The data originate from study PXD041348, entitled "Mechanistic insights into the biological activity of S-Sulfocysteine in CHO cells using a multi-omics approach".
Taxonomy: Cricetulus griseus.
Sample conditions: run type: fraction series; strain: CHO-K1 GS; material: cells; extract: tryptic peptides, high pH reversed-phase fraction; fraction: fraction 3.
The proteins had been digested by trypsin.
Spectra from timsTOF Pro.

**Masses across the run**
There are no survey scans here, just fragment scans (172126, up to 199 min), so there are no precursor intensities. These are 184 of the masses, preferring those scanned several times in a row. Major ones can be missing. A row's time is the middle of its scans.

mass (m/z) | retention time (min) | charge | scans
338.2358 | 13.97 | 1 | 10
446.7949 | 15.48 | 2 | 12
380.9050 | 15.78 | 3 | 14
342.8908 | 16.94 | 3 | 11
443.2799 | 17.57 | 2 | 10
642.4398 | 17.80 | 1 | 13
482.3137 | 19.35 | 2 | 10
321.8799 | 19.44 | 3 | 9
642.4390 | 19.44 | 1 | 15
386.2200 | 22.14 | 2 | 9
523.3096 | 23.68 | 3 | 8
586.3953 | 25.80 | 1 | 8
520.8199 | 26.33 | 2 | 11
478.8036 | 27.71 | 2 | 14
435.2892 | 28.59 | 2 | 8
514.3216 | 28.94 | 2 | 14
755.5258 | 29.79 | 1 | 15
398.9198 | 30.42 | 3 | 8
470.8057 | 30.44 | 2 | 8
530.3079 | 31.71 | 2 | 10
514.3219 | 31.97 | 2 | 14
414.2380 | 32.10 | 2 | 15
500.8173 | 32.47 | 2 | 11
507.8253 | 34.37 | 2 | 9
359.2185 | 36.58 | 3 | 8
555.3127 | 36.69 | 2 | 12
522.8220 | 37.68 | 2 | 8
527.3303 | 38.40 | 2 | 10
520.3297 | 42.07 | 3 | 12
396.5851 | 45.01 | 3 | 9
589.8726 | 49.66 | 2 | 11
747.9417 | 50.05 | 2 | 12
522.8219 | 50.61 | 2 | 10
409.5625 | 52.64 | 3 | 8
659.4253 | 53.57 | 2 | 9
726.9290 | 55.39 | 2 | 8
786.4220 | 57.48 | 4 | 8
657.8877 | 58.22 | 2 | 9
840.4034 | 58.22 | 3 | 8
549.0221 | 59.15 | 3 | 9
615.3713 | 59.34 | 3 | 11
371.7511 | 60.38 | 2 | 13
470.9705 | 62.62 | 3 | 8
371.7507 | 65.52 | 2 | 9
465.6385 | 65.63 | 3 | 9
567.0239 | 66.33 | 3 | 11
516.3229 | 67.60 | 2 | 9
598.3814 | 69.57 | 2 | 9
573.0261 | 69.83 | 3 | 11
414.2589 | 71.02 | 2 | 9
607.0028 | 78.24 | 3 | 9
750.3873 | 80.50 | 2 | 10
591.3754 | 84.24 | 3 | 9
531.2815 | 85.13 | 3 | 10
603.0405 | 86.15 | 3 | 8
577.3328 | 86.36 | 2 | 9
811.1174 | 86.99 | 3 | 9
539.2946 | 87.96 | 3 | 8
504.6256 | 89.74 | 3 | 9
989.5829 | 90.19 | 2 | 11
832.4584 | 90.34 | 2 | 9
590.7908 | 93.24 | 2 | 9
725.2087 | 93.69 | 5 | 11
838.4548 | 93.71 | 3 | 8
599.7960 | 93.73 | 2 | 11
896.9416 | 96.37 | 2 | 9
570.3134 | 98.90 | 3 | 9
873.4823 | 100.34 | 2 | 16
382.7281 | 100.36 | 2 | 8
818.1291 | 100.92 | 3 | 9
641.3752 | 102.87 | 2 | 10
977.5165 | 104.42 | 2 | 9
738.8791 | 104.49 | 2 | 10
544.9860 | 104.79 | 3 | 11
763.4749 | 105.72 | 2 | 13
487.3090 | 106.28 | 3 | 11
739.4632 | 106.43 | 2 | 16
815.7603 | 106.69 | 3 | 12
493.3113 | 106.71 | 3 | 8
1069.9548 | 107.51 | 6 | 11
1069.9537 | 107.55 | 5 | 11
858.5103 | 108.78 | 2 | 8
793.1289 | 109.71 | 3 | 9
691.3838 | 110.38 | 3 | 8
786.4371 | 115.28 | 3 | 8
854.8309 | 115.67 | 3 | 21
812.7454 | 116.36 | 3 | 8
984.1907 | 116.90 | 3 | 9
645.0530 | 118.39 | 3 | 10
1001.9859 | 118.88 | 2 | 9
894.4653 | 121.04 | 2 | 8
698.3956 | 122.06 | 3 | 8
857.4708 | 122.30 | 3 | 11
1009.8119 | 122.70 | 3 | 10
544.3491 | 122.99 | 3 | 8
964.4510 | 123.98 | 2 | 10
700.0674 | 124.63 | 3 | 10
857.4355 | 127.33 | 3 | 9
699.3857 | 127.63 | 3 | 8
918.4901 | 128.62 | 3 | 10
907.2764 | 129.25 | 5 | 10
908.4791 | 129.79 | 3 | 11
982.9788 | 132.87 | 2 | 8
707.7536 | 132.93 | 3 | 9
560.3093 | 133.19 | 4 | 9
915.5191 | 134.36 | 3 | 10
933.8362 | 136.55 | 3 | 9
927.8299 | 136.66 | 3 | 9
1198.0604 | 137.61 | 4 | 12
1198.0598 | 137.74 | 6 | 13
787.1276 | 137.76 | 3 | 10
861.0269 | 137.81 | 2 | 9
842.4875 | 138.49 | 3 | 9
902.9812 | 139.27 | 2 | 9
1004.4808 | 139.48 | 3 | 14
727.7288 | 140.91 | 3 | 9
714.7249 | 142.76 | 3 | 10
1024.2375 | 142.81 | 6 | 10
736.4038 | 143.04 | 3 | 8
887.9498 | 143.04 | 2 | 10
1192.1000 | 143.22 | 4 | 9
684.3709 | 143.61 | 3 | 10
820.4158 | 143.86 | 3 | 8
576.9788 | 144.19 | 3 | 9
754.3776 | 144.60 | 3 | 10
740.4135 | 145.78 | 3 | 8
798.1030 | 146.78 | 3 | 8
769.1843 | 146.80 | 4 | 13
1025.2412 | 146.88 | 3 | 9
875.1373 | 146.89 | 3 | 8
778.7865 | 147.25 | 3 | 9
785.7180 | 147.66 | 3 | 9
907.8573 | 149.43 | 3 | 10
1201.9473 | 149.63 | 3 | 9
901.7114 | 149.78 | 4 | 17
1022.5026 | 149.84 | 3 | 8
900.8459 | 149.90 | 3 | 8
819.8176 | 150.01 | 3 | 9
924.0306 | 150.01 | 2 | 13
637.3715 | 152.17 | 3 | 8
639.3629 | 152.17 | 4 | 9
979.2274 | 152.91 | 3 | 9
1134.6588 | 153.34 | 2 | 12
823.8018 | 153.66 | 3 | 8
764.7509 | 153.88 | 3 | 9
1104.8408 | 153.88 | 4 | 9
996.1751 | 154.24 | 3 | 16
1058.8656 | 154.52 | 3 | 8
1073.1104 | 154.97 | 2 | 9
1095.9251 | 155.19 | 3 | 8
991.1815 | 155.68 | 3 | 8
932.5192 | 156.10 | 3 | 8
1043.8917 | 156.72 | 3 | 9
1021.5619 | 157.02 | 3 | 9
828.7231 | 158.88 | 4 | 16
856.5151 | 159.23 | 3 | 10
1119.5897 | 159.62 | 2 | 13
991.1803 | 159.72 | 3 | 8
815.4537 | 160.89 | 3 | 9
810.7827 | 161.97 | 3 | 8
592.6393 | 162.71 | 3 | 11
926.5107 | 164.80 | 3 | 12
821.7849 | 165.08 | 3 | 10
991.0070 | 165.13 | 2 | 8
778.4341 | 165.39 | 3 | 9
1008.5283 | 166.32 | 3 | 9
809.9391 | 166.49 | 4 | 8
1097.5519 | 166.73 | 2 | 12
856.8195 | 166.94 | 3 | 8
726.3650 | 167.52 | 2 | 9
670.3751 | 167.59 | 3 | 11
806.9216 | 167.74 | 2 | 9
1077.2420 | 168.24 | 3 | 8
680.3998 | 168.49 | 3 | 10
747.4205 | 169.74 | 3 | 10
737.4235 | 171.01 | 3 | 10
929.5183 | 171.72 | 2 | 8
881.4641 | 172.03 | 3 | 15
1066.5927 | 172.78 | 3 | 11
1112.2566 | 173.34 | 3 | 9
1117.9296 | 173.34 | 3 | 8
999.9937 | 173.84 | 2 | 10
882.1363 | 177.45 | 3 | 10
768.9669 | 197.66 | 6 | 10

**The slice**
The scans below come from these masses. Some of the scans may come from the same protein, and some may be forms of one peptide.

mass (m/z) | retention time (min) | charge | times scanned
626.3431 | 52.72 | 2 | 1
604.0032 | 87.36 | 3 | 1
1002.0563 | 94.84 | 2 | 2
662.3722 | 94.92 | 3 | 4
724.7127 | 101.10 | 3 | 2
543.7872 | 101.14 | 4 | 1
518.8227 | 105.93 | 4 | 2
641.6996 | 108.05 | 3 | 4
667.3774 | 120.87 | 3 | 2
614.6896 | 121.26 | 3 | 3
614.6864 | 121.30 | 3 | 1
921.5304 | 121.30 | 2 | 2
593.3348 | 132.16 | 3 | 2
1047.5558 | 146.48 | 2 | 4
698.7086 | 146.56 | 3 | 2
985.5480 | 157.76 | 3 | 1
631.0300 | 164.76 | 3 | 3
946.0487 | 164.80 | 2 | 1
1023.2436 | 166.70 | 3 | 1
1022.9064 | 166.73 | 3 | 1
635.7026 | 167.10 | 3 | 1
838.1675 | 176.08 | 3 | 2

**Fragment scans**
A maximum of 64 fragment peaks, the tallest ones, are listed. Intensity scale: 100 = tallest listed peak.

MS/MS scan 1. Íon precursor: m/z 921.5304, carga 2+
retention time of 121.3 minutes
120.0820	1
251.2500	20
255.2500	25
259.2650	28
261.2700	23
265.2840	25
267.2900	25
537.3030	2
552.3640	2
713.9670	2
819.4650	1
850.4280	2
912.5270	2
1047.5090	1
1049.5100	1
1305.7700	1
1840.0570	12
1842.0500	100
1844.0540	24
Fragment ions: y2 +TK[TMTpro] = 552.3640 | y9 = 1305.7700 | b2 +[TMTpro]-TM = 537.3030 | b5 +PTD = 850.4280 | prec-H2O^2+ = 912.5270 | prec = 1842.0500
Top hit: [TMTpro]-TMPTDVLEVTK[TMTpro]
Probability correct: 75%
Alternatives: none
From: a variant or close relative of RNA helicase (LOC100769812, A0A8C2LSK1), if the peptide is right

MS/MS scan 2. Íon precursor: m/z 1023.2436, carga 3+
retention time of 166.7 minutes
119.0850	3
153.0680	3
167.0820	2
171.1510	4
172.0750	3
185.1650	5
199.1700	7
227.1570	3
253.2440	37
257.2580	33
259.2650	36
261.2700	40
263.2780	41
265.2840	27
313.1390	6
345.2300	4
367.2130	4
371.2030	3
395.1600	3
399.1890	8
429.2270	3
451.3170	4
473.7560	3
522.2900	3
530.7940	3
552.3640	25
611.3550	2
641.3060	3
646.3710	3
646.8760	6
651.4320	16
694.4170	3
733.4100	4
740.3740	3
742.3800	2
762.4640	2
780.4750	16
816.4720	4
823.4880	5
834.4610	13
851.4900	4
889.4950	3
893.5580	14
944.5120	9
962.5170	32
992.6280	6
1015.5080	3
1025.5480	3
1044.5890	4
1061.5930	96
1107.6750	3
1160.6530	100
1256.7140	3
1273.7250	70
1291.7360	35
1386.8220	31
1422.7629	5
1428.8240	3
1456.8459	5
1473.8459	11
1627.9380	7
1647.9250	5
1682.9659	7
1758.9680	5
Fragment ions: y1 +K[TMTpro] = 451.3170 | y2 +T = 552.3640 | y3 +V = 651.4320 | y4 +E = 780.4750 | y5 +L = 893.5580 | y6 +V = 992.6280 | y9 +PSD = 1291.7360 | y9^2+ = 646.3710 | y10 +M = 1422.7629 | b4 = 733.4100 | b5 +T = 834.4610 | b6 +Q = 962.5170 | b7 +V = 1061.5930 | b8 +V = 1160.6530 | b9 +L = 1273.7250 | b10 +L = 1386.8220 | b11 +S = 1473.8459 | y4-H2O = 762.4640 | y17-H2O^2+ = 1044.5890 | b6-H2O = 944.5120 | b9-NH3 = 1256.7140 | b13-H2O = 1627.9380 | b14-H2O = 1758.9680 | int PSDVLE = 641.3060
Top hit: [TMTpro]-LNSNTQVVLLSATMPSDVLEVTK[TMTpro]
Probability correct: 99%
Alternatives: none
From: RNA helicase (LOC100769812, A0A8C2LSK1)

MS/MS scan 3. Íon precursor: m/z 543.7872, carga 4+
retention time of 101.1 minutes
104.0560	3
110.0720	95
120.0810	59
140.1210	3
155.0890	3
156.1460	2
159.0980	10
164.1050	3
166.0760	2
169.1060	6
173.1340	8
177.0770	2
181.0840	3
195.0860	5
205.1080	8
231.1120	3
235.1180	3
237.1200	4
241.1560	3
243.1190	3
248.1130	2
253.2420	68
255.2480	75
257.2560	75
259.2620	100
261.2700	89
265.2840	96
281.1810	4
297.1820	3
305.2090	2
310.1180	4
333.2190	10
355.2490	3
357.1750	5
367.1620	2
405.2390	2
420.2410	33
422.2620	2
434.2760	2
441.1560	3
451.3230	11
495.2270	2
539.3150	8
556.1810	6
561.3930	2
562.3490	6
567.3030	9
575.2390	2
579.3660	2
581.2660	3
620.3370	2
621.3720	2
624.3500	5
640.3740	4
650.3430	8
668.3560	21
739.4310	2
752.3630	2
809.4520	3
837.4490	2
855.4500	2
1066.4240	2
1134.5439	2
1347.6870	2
Fragment ions: y1 +K[TMTpro] = 451.3230 | y7 = 1134.5439 | b1 +[TMTpro]-D = 420.2410 | b2 +F = 567.3030 | b3 +T = 668.3560 | b10 = 1347.6870 | y2-NH3 = 562.3490 | b3-H2O = 650.3430 | a2 = 539.3150 | a3 = 640.3740 | int HGDM = 441.1560 | imm(H) = 110.0720 | imm(F) = 120.0810
Top hit: [TMTpro]-DFTVSALHGDMDQK[TMTpro]
Probability correct: 90%
Alternatives: none
From: a variant or close relative of RNA helicase (LOC100769812, A0A8C2LSK1)

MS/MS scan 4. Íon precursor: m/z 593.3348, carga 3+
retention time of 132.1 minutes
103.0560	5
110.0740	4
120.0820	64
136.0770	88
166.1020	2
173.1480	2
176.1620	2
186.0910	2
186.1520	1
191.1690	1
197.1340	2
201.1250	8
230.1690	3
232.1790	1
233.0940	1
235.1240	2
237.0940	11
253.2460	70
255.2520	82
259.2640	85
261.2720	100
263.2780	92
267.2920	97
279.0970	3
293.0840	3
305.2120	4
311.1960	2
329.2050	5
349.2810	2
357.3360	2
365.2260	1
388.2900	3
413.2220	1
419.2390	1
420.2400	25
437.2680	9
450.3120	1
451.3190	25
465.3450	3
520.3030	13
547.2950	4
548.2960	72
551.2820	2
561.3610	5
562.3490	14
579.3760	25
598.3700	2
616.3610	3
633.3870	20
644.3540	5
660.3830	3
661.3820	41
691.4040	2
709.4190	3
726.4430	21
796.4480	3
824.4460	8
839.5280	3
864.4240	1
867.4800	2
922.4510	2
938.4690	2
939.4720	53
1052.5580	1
Fragment ions: y1 +K[TMTpro] = 451.3190 | y2 +Q = 579.3760 | y3 +F = 726.4430 | y4 +I = 839.5280 | b1 +[TMTpro]-D = 420.2400 | b2 +Q = 548.2960 | b3 +I = 661.3820 | b4 +Y = 824.4460 | b5 +D = 939.4720 | b6 +I = 1052.5580 | y2-NH3 = 562.3490 | y3-NH3 = 709.4190 | b3-NH3 = 644.3540 | b5-NH3 = 922.4510 | a2 = 520.3030 | a3 = 633.3870 | a4 = 796.4480 | int YD = 279.0970 | imm(F) = 120.0820 | imm(Y) = 136.0770 | cleaved tag = 305.2120
Top hit: [TMTpro]-DQIYDIFQK[TMTpro]
Probability correct: 99%
Alternatives: none
From: RNA helicase (LOC100769812, A0A8C2LSK1)

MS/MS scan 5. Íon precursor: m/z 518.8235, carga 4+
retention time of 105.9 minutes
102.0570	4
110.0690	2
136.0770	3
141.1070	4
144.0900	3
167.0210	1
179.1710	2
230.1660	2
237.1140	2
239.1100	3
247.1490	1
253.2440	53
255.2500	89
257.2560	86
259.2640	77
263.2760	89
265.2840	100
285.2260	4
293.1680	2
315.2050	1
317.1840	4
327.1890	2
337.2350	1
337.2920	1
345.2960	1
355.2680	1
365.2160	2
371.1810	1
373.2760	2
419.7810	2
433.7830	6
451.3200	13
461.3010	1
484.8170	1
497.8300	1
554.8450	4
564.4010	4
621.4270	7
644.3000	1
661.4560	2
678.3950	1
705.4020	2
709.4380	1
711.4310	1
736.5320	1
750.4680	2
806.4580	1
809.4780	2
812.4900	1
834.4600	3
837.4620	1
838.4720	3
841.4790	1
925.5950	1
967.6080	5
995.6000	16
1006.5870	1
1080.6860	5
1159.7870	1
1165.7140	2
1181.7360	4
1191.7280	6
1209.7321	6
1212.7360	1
Fragment ions: y1 +K[TMTpro] = 451.3200 | y2 +I = 564.4010 | y3 +G = 621.4270 | y4 +E = 750.4680 | b2^2+ +[TMTpro]-K[TMTpro]E = 433.7830 | b3 +E = 995.6000 | b4^2+ +L = 554.8450 | b5 +T = 1209.7321 | b5-H2O = 1191.7280 | a3 = 967.6080 | a5 = 1181.7360
Top hit: [TMTpro]-K[TMTpro]EELTLEGIK[TMTpro]
Probability correct: 90%
Alternatives: none
From: a variant or close relative of RNA helicase (LOC100769812, A0A8C2LSK1)

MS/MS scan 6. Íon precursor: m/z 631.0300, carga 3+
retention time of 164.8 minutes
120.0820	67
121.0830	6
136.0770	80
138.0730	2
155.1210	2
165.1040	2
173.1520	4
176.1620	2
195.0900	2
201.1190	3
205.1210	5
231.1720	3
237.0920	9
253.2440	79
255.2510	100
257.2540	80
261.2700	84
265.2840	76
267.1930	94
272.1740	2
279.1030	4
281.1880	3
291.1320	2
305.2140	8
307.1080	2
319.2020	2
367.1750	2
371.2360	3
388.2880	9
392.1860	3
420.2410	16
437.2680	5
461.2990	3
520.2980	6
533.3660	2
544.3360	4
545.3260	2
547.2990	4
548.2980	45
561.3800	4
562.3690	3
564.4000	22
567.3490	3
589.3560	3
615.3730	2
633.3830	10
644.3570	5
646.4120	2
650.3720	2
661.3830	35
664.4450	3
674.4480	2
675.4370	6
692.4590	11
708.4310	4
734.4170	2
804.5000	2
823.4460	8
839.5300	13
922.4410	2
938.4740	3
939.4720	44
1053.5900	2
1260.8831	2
Relative to scan 4, the neutral mass is about 113.09 Da heavier. Recurring here: scan 4's b1, b2, b3 and b5. Shifted by that mass: scan 4's y1 to 564.4000 (y2 here), y2 to 692.4590 (y3 here), y3 to 839.5300 (y4 here).
Fragment ions: y2 +K[TMTpro]L = 564.4000 | y3 +Q = 692.4590 | y4 +F = 839.5300 | b1 +[TMTpro]-D = 420.2410 | b2 +Q = 548.2980 | b3 +I = 661.3830 | b5 +YD = 939.4720 | y3-H2O = 674.4480 | y3-NH3 = 675.4370 | b3-NH3 = 644.3570 | b5-NH3 = 922.4410 | a3 = 633.3830 | int FQK[TMTpro] = 708.4310 | imm(F) = 120.0820 | imm(Y) = 136.0770 | cleaved tag = 305.2140
Top hit: [TMTpro]-DQIYDIFQK[TMTpro]L
Probability correct: 99%
Alternatives: none
From: RNA helicase (LOC100769812, A0A8C2LSK1)

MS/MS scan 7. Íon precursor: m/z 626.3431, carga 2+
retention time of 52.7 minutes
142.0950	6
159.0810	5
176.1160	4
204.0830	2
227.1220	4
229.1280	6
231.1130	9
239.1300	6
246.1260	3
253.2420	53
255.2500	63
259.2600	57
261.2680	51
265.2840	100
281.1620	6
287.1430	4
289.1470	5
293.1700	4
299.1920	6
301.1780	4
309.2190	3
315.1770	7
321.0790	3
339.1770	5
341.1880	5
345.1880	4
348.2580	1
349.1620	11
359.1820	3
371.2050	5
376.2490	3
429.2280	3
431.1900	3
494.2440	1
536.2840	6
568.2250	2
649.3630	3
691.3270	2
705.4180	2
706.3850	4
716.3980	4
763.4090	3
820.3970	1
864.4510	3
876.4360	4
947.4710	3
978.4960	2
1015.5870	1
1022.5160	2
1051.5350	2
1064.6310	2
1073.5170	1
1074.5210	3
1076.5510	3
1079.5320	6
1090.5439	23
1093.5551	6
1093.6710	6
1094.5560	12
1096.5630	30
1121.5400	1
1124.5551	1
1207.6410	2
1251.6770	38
Fragment ions: y7 = 716.3980 | y8 +C[Carbamidomethyl] = 876.4360 | b1 +[TMTpro]-A = 376.2490 | b2 +C[Carbamidomethyl] = 536.2840 | b3 +I = 649.3630 | b4 +G = 706.3850 | b5 +G = 763.4090 | b6 +T = 864.4510 | b7 +N = 978.4960 | y3-NH3 = 371.2050 | a1 = 348.2580 | prec = 1251.6770
Top hit: [TMTpro]-AC[Carbamidomethyl]IGGTNVR
Probability correct: 85%
Alternatives: none
From: RNA helicase (LOC100769812, A0A8C2LSK1)

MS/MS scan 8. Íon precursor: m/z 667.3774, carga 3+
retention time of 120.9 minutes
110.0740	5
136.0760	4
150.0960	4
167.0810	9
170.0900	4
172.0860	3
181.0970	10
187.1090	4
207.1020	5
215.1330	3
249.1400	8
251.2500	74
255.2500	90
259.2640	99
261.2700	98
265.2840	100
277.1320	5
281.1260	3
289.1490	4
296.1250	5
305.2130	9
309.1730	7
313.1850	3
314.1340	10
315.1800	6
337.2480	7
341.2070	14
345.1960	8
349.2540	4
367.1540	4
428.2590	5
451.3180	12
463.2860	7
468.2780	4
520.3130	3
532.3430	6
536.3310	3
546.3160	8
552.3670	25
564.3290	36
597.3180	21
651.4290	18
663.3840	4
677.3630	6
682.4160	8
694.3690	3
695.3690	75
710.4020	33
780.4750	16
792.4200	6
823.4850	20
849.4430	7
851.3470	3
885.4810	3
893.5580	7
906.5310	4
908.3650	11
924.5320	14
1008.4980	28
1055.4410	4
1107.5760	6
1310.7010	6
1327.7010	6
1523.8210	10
Fragment ions: y1 +K[TMTpro] = 451.3180 | y2 +T = 552.3670 | y3 +V = 651.4290 | y4 +E = 780.4750 | y5 +L = 893.5580 | b2 +[TMTpro]-SA = 463.2860 | b3 +T = 564.3290 | b4 +M = 695.3690 | b5 +P = 792.4200 | b7 +TD = 1008.4980 | b3-H2O = 546.3160 | b4-H2O = 677.3630 | a3 = 536.3310 | int PTD-H2O = 296.1250 | int PTD = 314.1340 | cleaved tag = 305.2130
Top hit: [TMTpro]-SATMPTDVLEVTK[TMTpro]
Probability correct: 99%
Alternatives: none
From: a variant or close relative of RNA helicase (LOC100769812, A0A8C2LSK1)

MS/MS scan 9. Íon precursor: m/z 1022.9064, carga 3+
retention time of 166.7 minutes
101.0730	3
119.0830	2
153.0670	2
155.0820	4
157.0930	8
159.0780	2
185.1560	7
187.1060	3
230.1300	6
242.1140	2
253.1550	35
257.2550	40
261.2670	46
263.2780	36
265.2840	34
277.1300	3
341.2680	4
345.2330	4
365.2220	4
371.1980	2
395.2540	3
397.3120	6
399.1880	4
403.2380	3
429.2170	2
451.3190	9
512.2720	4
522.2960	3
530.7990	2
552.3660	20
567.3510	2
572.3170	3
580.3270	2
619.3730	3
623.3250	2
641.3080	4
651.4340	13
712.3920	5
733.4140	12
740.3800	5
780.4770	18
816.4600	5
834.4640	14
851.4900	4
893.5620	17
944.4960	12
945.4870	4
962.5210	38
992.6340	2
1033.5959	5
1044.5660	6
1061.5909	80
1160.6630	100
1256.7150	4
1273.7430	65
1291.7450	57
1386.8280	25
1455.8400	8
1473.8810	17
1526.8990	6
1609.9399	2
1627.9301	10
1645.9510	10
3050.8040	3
Fragment ions: none
Top hit: no reliable match

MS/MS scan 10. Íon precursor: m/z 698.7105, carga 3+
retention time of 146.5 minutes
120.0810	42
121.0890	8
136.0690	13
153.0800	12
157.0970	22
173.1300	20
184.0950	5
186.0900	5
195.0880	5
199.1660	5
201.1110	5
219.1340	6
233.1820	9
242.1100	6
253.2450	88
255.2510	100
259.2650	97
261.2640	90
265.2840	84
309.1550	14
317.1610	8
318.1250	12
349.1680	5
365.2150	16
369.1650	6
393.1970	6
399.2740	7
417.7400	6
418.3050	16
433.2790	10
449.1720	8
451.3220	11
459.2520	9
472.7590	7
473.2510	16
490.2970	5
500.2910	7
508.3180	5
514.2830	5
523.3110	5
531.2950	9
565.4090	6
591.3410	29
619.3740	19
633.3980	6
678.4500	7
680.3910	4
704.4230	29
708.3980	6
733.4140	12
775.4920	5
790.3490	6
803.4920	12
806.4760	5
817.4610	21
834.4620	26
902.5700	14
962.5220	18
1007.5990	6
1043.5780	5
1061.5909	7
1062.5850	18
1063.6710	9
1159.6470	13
Compared with scan 2, this peptide measures about 973.60 Da lighter. The peaks in common include scan 2's b4, b5, b6 and b7. Shifted by that mass: scan 2's y10 to 449.1720 (y4 here).
Fragment ions: y3 +PSD = 318.1250 | y4 +M = 449.1720 | b1 +[TMTpro]-L = 418.3050 | b3 +NS = 619.3740 | b4 +N = 733.4140 | b5 +T = 834.4620 | b6 +Q = 962.5220 | b7 +V = 1061.5909 | b7-H2O = 1043.5780
Top hit: [TMTpro]-LNSNTQVVLLSATMPSD
Probability correct: 85%
Alternatives: none
From: RNA helicase (LOC100769812, A0A8C2LSK1)

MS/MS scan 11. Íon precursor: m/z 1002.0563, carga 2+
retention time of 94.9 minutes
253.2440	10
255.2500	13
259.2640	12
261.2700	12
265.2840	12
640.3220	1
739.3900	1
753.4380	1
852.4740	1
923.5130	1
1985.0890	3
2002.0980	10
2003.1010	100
Fragment ions: y5 = 753.4380 | b3 +[TMTpro]-GYD = 640.3220 | b4 +V = 739.3900 | b5 +I = 852.4740 | b6 +A = 923.5130 | prec = 2003.1010
Top hit: [TMTpro]-GYDVIAQAQSGTGK[TMTpro]
Probability correct: 90%
Alternatives: none
From: RNA helicase (LOC100769812, A0A8C2LSK1)

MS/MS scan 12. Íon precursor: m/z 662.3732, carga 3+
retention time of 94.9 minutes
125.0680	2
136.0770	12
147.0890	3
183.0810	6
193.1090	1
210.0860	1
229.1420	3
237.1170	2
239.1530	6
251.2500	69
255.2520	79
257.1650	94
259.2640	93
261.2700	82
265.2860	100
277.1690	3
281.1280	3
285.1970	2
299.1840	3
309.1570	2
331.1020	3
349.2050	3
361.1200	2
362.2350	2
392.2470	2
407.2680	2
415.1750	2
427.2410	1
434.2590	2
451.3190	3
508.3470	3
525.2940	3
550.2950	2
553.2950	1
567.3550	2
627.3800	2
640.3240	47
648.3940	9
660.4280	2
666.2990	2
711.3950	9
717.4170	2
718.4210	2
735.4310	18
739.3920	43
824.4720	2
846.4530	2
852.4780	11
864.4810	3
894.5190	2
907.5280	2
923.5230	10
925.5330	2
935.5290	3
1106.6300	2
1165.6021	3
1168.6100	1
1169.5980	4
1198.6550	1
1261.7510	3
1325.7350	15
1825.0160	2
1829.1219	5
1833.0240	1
Compared with scan 11, this peptide measures about 18.00 Da lighter. Recurring here: scan 11's b3, b4 and b5. Moved by the same mass: scan 11's y5 to 735.4310.
Fragment ions: y1 +K[TMTpro] = 451.3190 | y4 +GT[Dehydrated]G = 648.3940 | y5 +S = 735.4310 | b1 +[TMTpro]-G = 362.2350 | b2 +Y = 525.2940 | b3 +D = 640.3240 | b4 +V = 739.3920 | b5 +I = 852.4780 | y5-H2O = 717.4170 | a4 = 711.3950 | imm(Y) = 136.0770
Top hit: [TMTpro]-GYDVIAQAQSGT[Dehydrated]GK[TMTpro]
Probability correct: 75%
Alternatives: [TMTpro]-GYDVIAQAQS[Dehydrated]GTGK[TMTpro] [10%]
From: RNA helicase (LOC100769812, A0A8C2LSK1)

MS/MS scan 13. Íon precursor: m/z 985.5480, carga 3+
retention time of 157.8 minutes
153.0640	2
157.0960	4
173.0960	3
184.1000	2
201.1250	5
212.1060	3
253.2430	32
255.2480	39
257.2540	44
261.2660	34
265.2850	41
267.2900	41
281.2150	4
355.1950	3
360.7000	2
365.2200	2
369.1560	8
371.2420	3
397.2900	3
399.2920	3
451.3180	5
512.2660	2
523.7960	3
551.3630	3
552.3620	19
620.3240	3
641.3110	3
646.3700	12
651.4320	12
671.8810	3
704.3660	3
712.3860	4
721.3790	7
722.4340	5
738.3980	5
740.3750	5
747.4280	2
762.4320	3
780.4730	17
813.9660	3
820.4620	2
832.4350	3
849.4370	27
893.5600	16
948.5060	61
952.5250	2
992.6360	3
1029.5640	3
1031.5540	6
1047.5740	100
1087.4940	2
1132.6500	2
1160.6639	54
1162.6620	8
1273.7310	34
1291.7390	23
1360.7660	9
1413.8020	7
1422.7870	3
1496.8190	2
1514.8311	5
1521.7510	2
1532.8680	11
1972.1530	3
Compared with scan 2, the neutral mass is about 113.09 Da lighter. Shared peaks include that scan's y2, y3, y4, y5, y6, y9, y9^2+ and y10. Moved by the same mass: that scan's b4 to 620.3240 (b3 here), b5 to 721.3790 (b4 here), b6 to 849.4370 (b5 here), b7 to 948.5060 (b6 here), b8 to 1047.5740 (b7 here).
Fragment ions: y1 +K[TMTpro] = 451.3180 | y2 +T = 552.3620 | y3 +V = 651.4320 | y4 +E = 780.4730 | y5 +L = 893.5600 | y6 +V = 992.6360 | y9 +PSD = 1291.7390 | y9^2+ = 646.3700 | y10 +M = 1422.7870 | y11^2+ +T = 762.4320 | b3 +[TMTpro]-NSN = 620.3240 | b4 +T = 721.3790 | b5 +Q = 849.4370 | b6 +V = 948.5060 | b7 +V = 1047.5740 | b8 +L = 1160.6639 | b9 +L = 1273.7310 | b10 +S = 1360.7660 | b12 +AT = 1532.8680 | y13-H2O^2+ = 832.4350 | b4-NH3 = 704.3660 | b7-H2O = 1029.5640 | b11-H2O = 1413.8020 | b12-H2O = 1514.8311 | int PSDVL = 512.2660 | int PSDVLE = 641.3110
Top hit: [TMTpro]-NSNTQVVLLSATMPSDVLEVTK[TMTpro]
Probability correct: 99%
Alternatives: none
From: RNA helicase (LOC100769812, A0A8C2LSK1)

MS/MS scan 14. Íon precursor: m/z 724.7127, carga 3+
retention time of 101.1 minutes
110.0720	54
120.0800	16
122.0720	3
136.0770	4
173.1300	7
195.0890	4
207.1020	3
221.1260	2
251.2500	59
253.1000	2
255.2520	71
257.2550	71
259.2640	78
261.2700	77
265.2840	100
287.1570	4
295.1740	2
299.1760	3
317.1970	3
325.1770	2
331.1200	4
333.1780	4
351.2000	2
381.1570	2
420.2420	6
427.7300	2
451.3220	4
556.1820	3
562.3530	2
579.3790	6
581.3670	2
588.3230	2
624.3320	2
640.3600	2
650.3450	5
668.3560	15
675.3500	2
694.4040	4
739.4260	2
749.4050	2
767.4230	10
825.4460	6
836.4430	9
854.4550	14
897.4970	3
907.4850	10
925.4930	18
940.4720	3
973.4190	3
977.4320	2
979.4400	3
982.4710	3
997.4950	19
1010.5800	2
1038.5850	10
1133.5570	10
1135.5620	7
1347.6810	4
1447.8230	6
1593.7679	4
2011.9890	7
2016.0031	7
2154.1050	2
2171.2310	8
Same neutral mass as scan 3, in a different charge state and at about the same time. Recurring here: scan 3's b1, b3, b10 and y1.
Fragment ions: y1 +K[TMTpro] = 451.3220 | y2 +Q = 579.3790 | y3 +D = 694.4040 | y4 +M = 825.4460 | y5 +D = 940.4720 | y6 +G = 997.4950 | y8^2+ +LH = 624.3320 | b1 +[TMTpro]-D = 420.2420 | b3 +FT = 668.3560 | b4 +V = 767.4230 | b5 +S = 854.4550 | b6 +A = 925.4930 | b7 +L = 1038.5850 | b8^2+ +H = 588.3230 | b10 +GD = 1347.6810 | b12 +MD = 1593.7679 | y2-NH3 = 562.3530 | b3-H2O = 650.3450 | b4-H2O = 749.4050 | b5-H2O = 836.4430 | b6-H2O = 907.4850 | a3 = 640.3600 | a4 = 739.4260 | a6 = 897.4970 | a7 = 1010.5800 | imm(H) = 110.0720 | imm(F) = 120.0800
Top hit: [TMTpro]-DFTVSALHGDMDQK[TMTpro]
Probability correct: 99%
Alternatives: none
From: a variant or close relative of RNA helicase (LOC100769812, A0A8C2LSK1)

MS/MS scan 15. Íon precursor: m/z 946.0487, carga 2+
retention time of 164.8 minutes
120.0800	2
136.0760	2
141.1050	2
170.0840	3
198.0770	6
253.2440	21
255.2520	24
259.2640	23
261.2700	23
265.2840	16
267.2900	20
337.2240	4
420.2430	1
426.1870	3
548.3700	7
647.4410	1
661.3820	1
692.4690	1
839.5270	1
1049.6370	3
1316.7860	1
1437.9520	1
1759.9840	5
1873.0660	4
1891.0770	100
The same neutral mass as scan 6, at another charge and at about the same time. Shared peaks include scan 6's b1, b3, y3 and y4.
Fragment ions: y3 +QK[TMTpro]L = 692.4690 | y4 +F = 839.5270 | b1 +[TMTpro]-D = 420.2430 | b3 +QI = 661.3820 | b9 = 1759.9840 | y6-H2O = 1049.6370 | prec = 1891.0770 | imm(F) = 120.0800 | imm(Y) = 136.0760
Top hit: [TMTpro]-DQIYDIFQK[TMTpro]L
Probability correct: 85%
Alternatives: none
From: RNA helicase (LOC100769812, A0A8C2LSK1)

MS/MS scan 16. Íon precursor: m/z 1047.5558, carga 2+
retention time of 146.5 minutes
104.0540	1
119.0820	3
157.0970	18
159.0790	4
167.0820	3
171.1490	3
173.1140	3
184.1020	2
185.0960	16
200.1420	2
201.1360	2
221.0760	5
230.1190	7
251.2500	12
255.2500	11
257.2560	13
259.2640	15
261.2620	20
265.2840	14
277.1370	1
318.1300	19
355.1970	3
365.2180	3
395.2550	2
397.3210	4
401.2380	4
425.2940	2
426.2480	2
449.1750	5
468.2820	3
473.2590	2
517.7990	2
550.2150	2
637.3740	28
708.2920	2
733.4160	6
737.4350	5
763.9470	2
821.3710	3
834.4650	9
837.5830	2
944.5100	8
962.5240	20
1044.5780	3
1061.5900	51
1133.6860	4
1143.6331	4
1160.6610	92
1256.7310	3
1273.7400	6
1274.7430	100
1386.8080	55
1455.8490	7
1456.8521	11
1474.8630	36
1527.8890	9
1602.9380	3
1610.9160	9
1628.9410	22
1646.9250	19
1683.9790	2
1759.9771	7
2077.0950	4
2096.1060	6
Same neutral mass as scan 10, at another charge and at about the same time. Shared peaks include that scan's b4, b5, b6, b7, y3 and y4.
Fragment ions: y2 +SD = 221.0760 | y3 +P = 318.1300 | y4 +M = 449.1750 | y5 +T = 550.2150 | y7 +SA = 708.2920 | y8 +L = 821.3710 | b4 = 733.4160 | b5 +T = 834.4650 | b6 +Q = 962.5240 | b7 +V = 1061.5900 | b8 +V = 1160.6610 | b9 +L = 1273.7400 | b6-H2O = 944.5100 | b8-NH3 = 1143.6331 | b11-H2O = 1455.8490 | imm(M) = 104.0540 | b11-H2O isotope = 1456.8521
Top hit: [TMTpro]-LNSNTQVVLLSATMPSD
Probability correct: 99%
Alternatives: none
From: RNA helicase (LOC100769812, A0A8C2LSK1)

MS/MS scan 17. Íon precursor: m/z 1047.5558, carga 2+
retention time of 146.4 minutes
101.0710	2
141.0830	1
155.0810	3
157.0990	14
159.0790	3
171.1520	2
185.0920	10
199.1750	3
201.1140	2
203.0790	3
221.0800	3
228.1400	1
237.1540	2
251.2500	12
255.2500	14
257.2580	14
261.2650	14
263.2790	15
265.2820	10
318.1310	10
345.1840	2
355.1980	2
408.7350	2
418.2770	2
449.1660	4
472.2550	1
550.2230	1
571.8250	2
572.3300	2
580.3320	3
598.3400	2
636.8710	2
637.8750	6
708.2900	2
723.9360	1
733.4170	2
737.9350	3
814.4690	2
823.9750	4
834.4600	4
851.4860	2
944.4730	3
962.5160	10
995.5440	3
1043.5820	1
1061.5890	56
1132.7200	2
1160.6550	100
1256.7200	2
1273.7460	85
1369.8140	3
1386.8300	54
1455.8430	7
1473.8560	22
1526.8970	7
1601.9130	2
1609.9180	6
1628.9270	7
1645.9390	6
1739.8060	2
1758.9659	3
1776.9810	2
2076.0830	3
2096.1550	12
Same precursor as scan 16 and at about the same time. The peaks in common include scan 16's b7, b8, b9, y2, y3, y4, y5 and y7.
Fragment ions: y2 +SD = 221.0800 | y3 +P = 318.1310 | y4 +M = 449.1660 | y5 +T = 550.2230 | y7 +SA = 708.2900 | b4 = 733.4170 | b5 +T = 834.4600 | b6 +Q = 962.5160 | b7 +V = 1061.5890 | b8 +V = 1160.6550 | b9 +L = 1273.7460 | b10 +L = 1386.8300 | b11 +S = 1473.8560 | b13 +AT = 1645.9390 | b14 +M = 1776.9810 | b7-H2O = 1043.5820 | b9-NH3 = 1256.7200 | b10-NH3 = 1369.8140 | b11-H2O = 1455.8430 | b12-H2O = 1526.8970 | b13-NH3 = 1628.9270 | b14-H2O = 1758.9659 | int PS = 185.0920 | imm(Q) = 101.0710
Top hit: [TMTpro]-LNSNTQVVLLSATMPSD
Probability correct: 99%
Alternatives: none
From: RNA helicase (LOC100769812, A0A8C2LSK1)

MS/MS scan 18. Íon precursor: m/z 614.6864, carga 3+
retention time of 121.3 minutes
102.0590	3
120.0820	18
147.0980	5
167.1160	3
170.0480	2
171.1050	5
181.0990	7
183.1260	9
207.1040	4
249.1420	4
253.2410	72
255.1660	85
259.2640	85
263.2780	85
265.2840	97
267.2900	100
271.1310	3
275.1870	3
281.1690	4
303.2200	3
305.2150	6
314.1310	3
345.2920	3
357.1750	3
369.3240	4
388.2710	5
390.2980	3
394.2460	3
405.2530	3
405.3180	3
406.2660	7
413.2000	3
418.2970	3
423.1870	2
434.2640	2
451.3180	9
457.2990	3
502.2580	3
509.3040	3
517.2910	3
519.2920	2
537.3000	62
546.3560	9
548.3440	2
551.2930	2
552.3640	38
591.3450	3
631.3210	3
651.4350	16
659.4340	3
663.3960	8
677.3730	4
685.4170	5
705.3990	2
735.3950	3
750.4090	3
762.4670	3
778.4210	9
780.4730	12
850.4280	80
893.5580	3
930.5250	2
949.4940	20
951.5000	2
Against scan 8, this peptide measures about 158.07 Da lighter. The peaks in common include that scan's y1, y2, y3, y4 and y5. Shifted by that mass: that scan's b3 to 406.2660 (b1 here), b4 to 537.3000 (b2 here), b7 to 850.4280 (b5 here).
Fragment ions: y1 +K[TMTpro] = 451.3180 | y2 +T = 552.3640 | y3 +V = 651.4350 | y4 +E = 780.4730 | y5 +L = 893.5580 | b1 +[TMTpro]-T = 406.2660 | b2 +M = 537.3000 | b4 +PT = 735.3950 | b5 +D = 850.4280 | b6 +V = 949.4940 | y4-H2O = 762.4670 | b2-H2O = 519.2920 | a2 = 509.3040 | int PTD = 314.1310 | int PTDV = 413.2000 | cleaved tag = 305.2150
Top hit: [TMTpro]-TMPTDVLEVTK[TMTpro]
Probability correct: 99%
Alternatives: none
From: a variant or close relative of RNA helicase (LOC100769812, A0A8C2LSK1)

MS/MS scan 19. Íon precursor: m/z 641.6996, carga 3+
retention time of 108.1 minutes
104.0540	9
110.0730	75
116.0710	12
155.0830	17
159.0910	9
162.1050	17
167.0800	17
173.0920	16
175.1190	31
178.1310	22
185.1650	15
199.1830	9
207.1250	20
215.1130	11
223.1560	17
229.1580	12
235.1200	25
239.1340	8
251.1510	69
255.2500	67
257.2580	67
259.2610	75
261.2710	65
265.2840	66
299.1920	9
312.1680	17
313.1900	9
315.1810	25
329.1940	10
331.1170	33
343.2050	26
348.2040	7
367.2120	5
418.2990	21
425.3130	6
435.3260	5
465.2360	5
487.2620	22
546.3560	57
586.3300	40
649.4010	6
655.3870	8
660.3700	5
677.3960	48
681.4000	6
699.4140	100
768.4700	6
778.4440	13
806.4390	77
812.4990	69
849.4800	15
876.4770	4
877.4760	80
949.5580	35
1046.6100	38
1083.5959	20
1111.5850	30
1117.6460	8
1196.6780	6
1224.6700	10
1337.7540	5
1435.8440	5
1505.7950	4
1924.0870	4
Fragment ions: y1 +R = 175.1190 | y3 +PG = 329.1940 | y5 +GT = 487.2620 | y6 +V = 586.3300 | y7 +I = 699.4140 | y8 +I = 812.4990 | y9 +H = 949.5580 | y10 +P = 1046.6100 | y11 +A = 1117.6460 | y14 +QME = 1505.7950 | b1 +[TMTpro]-L = 418.2990 | b2 +Q = 546.3560 | b3 +M = 677.3960 | b4 +E = 806.4390 | b5 +A = 877.4760 | b7 +PH = 1111.5850 | b8 +I = 1224.6700 | b9 +I = 1337.7540 | y2-NH3 = 215.1130 | y3-NH3 = 312.1680 | y7-H2O = 681.4000 | b3-NH3 = 660.3700 | a3 = 649.4010 | a4 = 778.4440 | a5 = 849.4800 | a7 = 1083.5959 | a8 = 1196.6780 | int PG = 155.0830 | int PH-CO = 207.1250 | int HI-CO = 223.1560 | int PH = 235.1200 | int HI = 251.1510 | int PHI = 348.2040 | imm(M) = 104.0540 | imm(H) = 110.0730
Top hit: [TMTpro]-LQMEAPHIIVGTPGR
Probability correct: 99%
Alternatives: none
From: RNA helicase (LOC100769812, A0A8C2LSK1)

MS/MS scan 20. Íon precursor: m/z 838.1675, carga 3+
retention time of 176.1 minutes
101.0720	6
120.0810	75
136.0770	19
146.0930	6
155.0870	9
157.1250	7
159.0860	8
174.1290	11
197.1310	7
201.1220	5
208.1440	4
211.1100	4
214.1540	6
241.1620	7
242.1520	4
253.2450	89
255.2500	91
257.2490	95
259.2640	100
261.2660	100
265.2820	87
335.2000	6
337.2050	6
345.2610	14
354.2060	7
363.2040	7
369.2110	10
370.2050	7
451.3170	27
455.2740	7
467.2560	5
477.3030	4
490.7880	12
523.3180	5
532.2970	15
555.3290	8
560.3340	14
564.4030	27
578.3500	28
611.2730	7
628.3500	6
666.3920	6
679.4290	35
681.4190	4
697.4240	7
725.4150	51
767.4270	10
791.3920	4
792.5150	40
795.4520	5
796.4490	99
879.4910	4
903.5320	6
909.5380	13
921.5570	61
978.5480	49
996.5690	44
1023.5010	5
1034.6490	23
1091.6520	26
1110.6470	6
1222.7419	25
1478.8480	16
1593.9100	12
Fragment ions: y1 +K[TMTpro] = 451.3170 | y2 +L = 564.4030 | y3 +D = 679.4290 | y4 +L = 792.5150 | y5 +E = 921.5570 | y6 +I = 1034.6490 | b2 +[TMTpro]-TA = 477.3030 | b3 +T = 578.3500 | b4 +F = 725.4150 | b5 +A = 796.4490 | b6 +I = 909.5380 | b7 +S = 996.5690 | b9 +IL = 1222.7419 | b11 +QQ = 1478.8480 | y5-H2O = 903.5320 | b3-H2O = 560.3340 | b7-H2O = 978.5480 | b8-H2O = 1091.6520 | a4 = 697.4240 | int IS = 201.1220 | int LQ-CO = 214.1540 | int LQ = 242.1520 | imm(Q) = 101.0720 | imm(F) = 120.0810
Top hit: [TMTpro]-TATFAISILQQIELDLK[TMTpro]
Probability correct: 99%
Alternatives: none
From: RNA helicase (LOC100769812, A0A8C2LSK1)

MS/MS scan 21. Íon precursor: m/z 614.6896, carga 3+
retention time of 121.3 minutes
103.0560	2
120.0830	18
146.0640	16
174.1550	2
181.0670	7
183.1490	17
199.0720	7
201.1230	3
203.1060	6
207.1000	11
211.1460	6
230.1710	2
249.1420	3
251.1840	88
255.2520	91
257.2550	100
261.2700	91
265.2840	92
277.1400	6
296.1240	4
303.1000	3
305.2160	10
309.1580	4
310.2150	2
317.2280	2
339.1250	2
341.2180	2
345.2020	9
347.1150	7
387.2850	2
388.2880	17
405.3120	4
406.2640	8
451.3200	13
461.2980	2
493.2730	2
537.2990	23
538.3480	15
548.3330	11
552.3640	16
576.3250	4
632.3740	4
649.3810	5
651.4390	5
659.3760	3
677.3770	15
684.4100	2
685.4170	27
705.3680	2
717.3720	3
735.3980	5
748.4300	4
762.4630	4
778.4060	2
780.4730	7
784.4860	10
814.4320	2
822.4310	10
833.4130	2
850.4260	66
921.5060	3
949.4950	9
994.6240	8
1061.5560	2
The same precursor as scan 18 and at about the same time. The peaks in common include that scan's b2, b4, b5, b6, y1, y2, y3 and y4.
Fragment ions: y1 +K[TMTpro] = 451.3200 | y2 +T = 552.3640 | y3 +V = 651.4390 | y4 +E = 780.4730 | b1 +[TMTpro]-T = 406.2640 | b2 +M = 537.2990 | b4 +PT = 735.3980 | b5 +D = 850.4260 | b6 +V = 949.4950 | y4-H2O = 762.4630 | a5 = 822.4310
Top hit: [TMTpro]-TMPTDVLEVTK[TMTpro]
Probability correct: 99%
Alternatives: none
From: a variant or close relative of RNA helicase (LOC100769812, A0A8C2LSK1)

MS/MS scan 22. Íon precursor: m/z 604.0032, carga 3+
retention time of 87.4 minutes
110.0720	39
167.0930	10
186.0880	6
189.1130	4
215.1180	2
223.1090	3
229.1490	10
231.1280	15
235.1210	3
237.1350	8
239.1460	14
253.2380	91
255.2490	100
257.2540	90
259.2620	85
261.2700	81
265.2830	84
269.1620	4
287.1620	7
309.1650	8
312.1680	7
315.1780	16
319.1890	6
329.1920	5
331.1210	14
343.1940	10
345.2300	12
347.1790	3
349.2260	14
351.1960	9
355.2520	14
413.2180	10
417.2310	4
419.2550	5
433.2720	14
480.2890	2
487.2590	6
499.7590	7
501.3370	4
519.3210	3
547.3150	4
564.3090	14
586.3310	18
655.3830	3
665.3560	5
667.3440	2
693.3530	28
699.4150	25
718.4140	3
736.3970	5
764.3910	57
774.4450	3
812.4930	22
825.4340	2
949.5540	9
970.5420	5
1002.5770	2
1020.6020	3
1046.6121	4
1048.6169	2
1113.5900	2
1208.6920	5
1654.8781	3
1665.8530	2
Compared with scan 19, the neutral mass is about 113.09 Da lighter. Shared peaks include scan 19's y3, y5, y6, y7, y8, y9 and y10. Shifted by that mass: that scan's b2 to 433.2720 (b1 here), b3 to 564.3090 (b2 here), b4 to 693.3530 (b3 here), b5 to 764.3910 (b4 here).
Fragment ions: y3 +PGR = 329.1920 | y5 +GT = 487.2590 | y6 +V = 586.3310 | y7 +I = 699.4150 | y8 +I = 812.4930 | y9 +H = 949.5540 | y10 +P = 1046.6121 | b1 +[TMTpro]-Q = 433.2720 | b2 +M = 564.3090 | b3 +E = 693.3530 | b4 +A = 764.3910 | b6^2+ +PH = 499.7590 | y2-NH3 = 215.1180 | y3-NH3 = 312.1680 | y4-NH3 = 413.2180 | a3 = 665.3560 | a4 = 736.3970 | imm(H) = 110.0720
Top hit: [TMTpro]-QMEAPHIIVGTPGR
Probability correct: 99%
Alternatives: none
From: RNA helicase (LOC100769812, A0A8C2LSK1)

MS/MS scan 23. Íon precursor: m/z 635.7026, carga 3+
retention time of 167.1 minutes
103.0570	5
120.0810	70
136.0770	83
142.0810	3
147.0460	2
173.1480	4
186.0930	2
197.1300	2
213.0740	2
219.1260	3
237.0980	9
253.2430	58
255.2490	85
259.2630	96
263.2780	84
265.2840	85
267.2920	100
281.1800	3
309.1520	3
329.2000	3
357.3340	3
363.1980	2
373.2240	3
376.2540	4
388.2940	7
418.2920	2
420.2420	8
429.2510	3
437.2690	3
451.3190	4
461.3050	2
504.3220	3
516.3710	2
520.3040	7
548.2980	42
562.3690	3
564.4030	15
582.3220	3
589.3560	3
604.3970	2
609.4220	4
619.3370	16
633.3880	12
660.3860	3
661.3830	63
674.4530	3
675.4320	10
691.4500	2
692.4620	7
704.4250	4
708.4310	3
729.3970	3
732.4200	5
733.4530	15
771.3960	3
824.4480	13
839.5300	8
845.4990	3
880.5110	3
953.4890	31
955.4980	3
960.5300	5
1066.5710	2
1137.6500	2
Fragment ions: y2 +K[TMTpro]L = 564.4030 | y3 +Q = 692.4620 | y4 +F = 839.5300 | b1 +[TMTpro]-D = 420.2420 | b2 +Q = 548.2980 | b3 +I = 661.3830 | b4 +Y = 824.4480 | b5 +E = 953.4890 | b6 +I = 1066.5710 | y3-H2O = 674.4530 | y3-NH3 = 675.4320 | a2 = 520.3040 | a3 = 633.3880 | int FQK[TMTpro] = 708.4310 | imm(F) = 120.0810 | imm(Y) = 136.0770
Top hit: [TMTpro]-DQIYEIFQK[TMTpro]L
Probability correct: 99%
Alternatives: none
From: a variant or close relative of RNA helicase (LOC100769812, A0A8C2LSK1)

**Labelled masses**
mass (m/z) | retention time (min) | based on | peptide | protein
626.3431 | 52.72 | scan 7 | [TMTpro]-AC[Carbamidomethyl]IGGTNVR | RNA helicase (A0A8C2LSK1)
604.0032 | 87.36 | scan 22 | [TMTpro]-QMEAPHIIVGTPGR | RNA helicase (A0A8C2LSK1)
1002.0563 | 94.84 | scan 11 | [TMTpro]-GYDVIAQAQSGTGK[TMTpro] | RNA helicase (A0A8C2LSK1)
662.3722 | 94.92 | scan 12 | [TMTpro]-GYDVIAQAQSGT[Dehydrated]GK[TMTpro] (site uncertain) | RNA helicase (A0A8C2LSK1)
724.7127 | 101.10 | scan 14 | [TMTpro]-DFTVSALHGDMDQK[TMTpro] | a variant or close relative of RNA helicase (A0A8C2LSK1)
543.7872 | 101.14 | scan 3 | [TMTpro]-DFTVSALHGDMDQK[TMTpro] | a variant or close relative of RNA helicase (A0A8C2LSK1)
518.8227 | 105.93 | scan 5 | [TMTpro]-K[TMTpro]EELTLEGIK[TMTpro] | a variant or close relative of RNA helicase (A0A8C2LSK1)
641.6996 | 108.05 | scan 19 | [TMTpro]-LQMEAPHIIVGTPGR | RNA helicase (A0A8C2LSK1)
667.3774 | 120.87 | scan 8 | [TMTpro]-SATMPTDVLEVTK[TMTpro] | a variant or close relative of RNA helicase (A0A8C2LSK1)
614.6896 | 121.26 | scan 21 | [TMTpro]-TMPTDVLEVTK[TMTpro] | a variant or close relative of RNA helicase (A0A8C2LSK1)
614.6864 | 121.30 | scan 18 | [TMTpro]-TMPTDVLEVTK[TMTpro] | a variant or close relative of RNA helicase (A0A8C2LSK1)
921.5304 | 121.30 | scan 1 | [TMTpro]-TMPTDVLEVTK[TMTpro] (uncertain) | a variant or close relative of RNA helicase (A0A8C2LSK1), if the peptide is right
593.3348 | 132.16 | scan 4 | [TMTpro]-DQIYDIFQK[TMTpro] | RNA helicase (A0A8C2LSK1)
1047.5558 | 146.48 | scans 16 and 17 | [TMTpro]-LNSNTQVVLLSATMPSD | RNA helicase (A0A8C2LSK1)
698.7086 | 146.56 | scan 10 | [TMTpro]-LNSNTQVVLLSATMPSD | RNA helicase (A0A8C2LSK1)
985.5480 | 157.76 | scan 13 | [TMTpro]-NSNTQVVLLSATMPSDVLEVTK[TMTpro] | RNA helicase (A0A8C2LSK1)
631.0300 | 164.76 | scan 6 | [TMTpro]-DQIYDIFQK[TMTpro]L | RNA helicase (A0A8C2LSK1)
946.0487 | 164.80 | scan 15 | [TMTpro]-DQIYDIFQK[TMTpro]L | RNA helicase (A0A8C2LSK1)
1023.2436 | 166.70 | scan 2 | [TMTpro]-LNSNTQVVLLSATMPSDVLEVTK[TMTpro] | RNA helicase (A0A8C2LSK1)
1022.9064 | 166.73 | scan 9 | unassigned | -
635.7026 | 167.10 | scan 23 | [TMTpro]-DQIYEIFQK[TMTpro]L | a variant or close relative of RNA helicase (A0A8C2LSK1)
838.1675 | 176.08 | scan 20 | [TMTpro]-TATFAISILQQIELDLK[TMTpro] | RNA helicase (A0A8C2LSK1)

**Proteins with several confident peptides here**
- Scans 2, 3, 4, 5, 6, 7, 8, 10, 11, 12, 13, 14, 15, 16, 17, 18, 19, 20, 21, 22 and 23: 15 peptides of RNA helicase (LOC100769812, A0A8C2LSK1) or of its close relatives. Scan 1 may belong here too.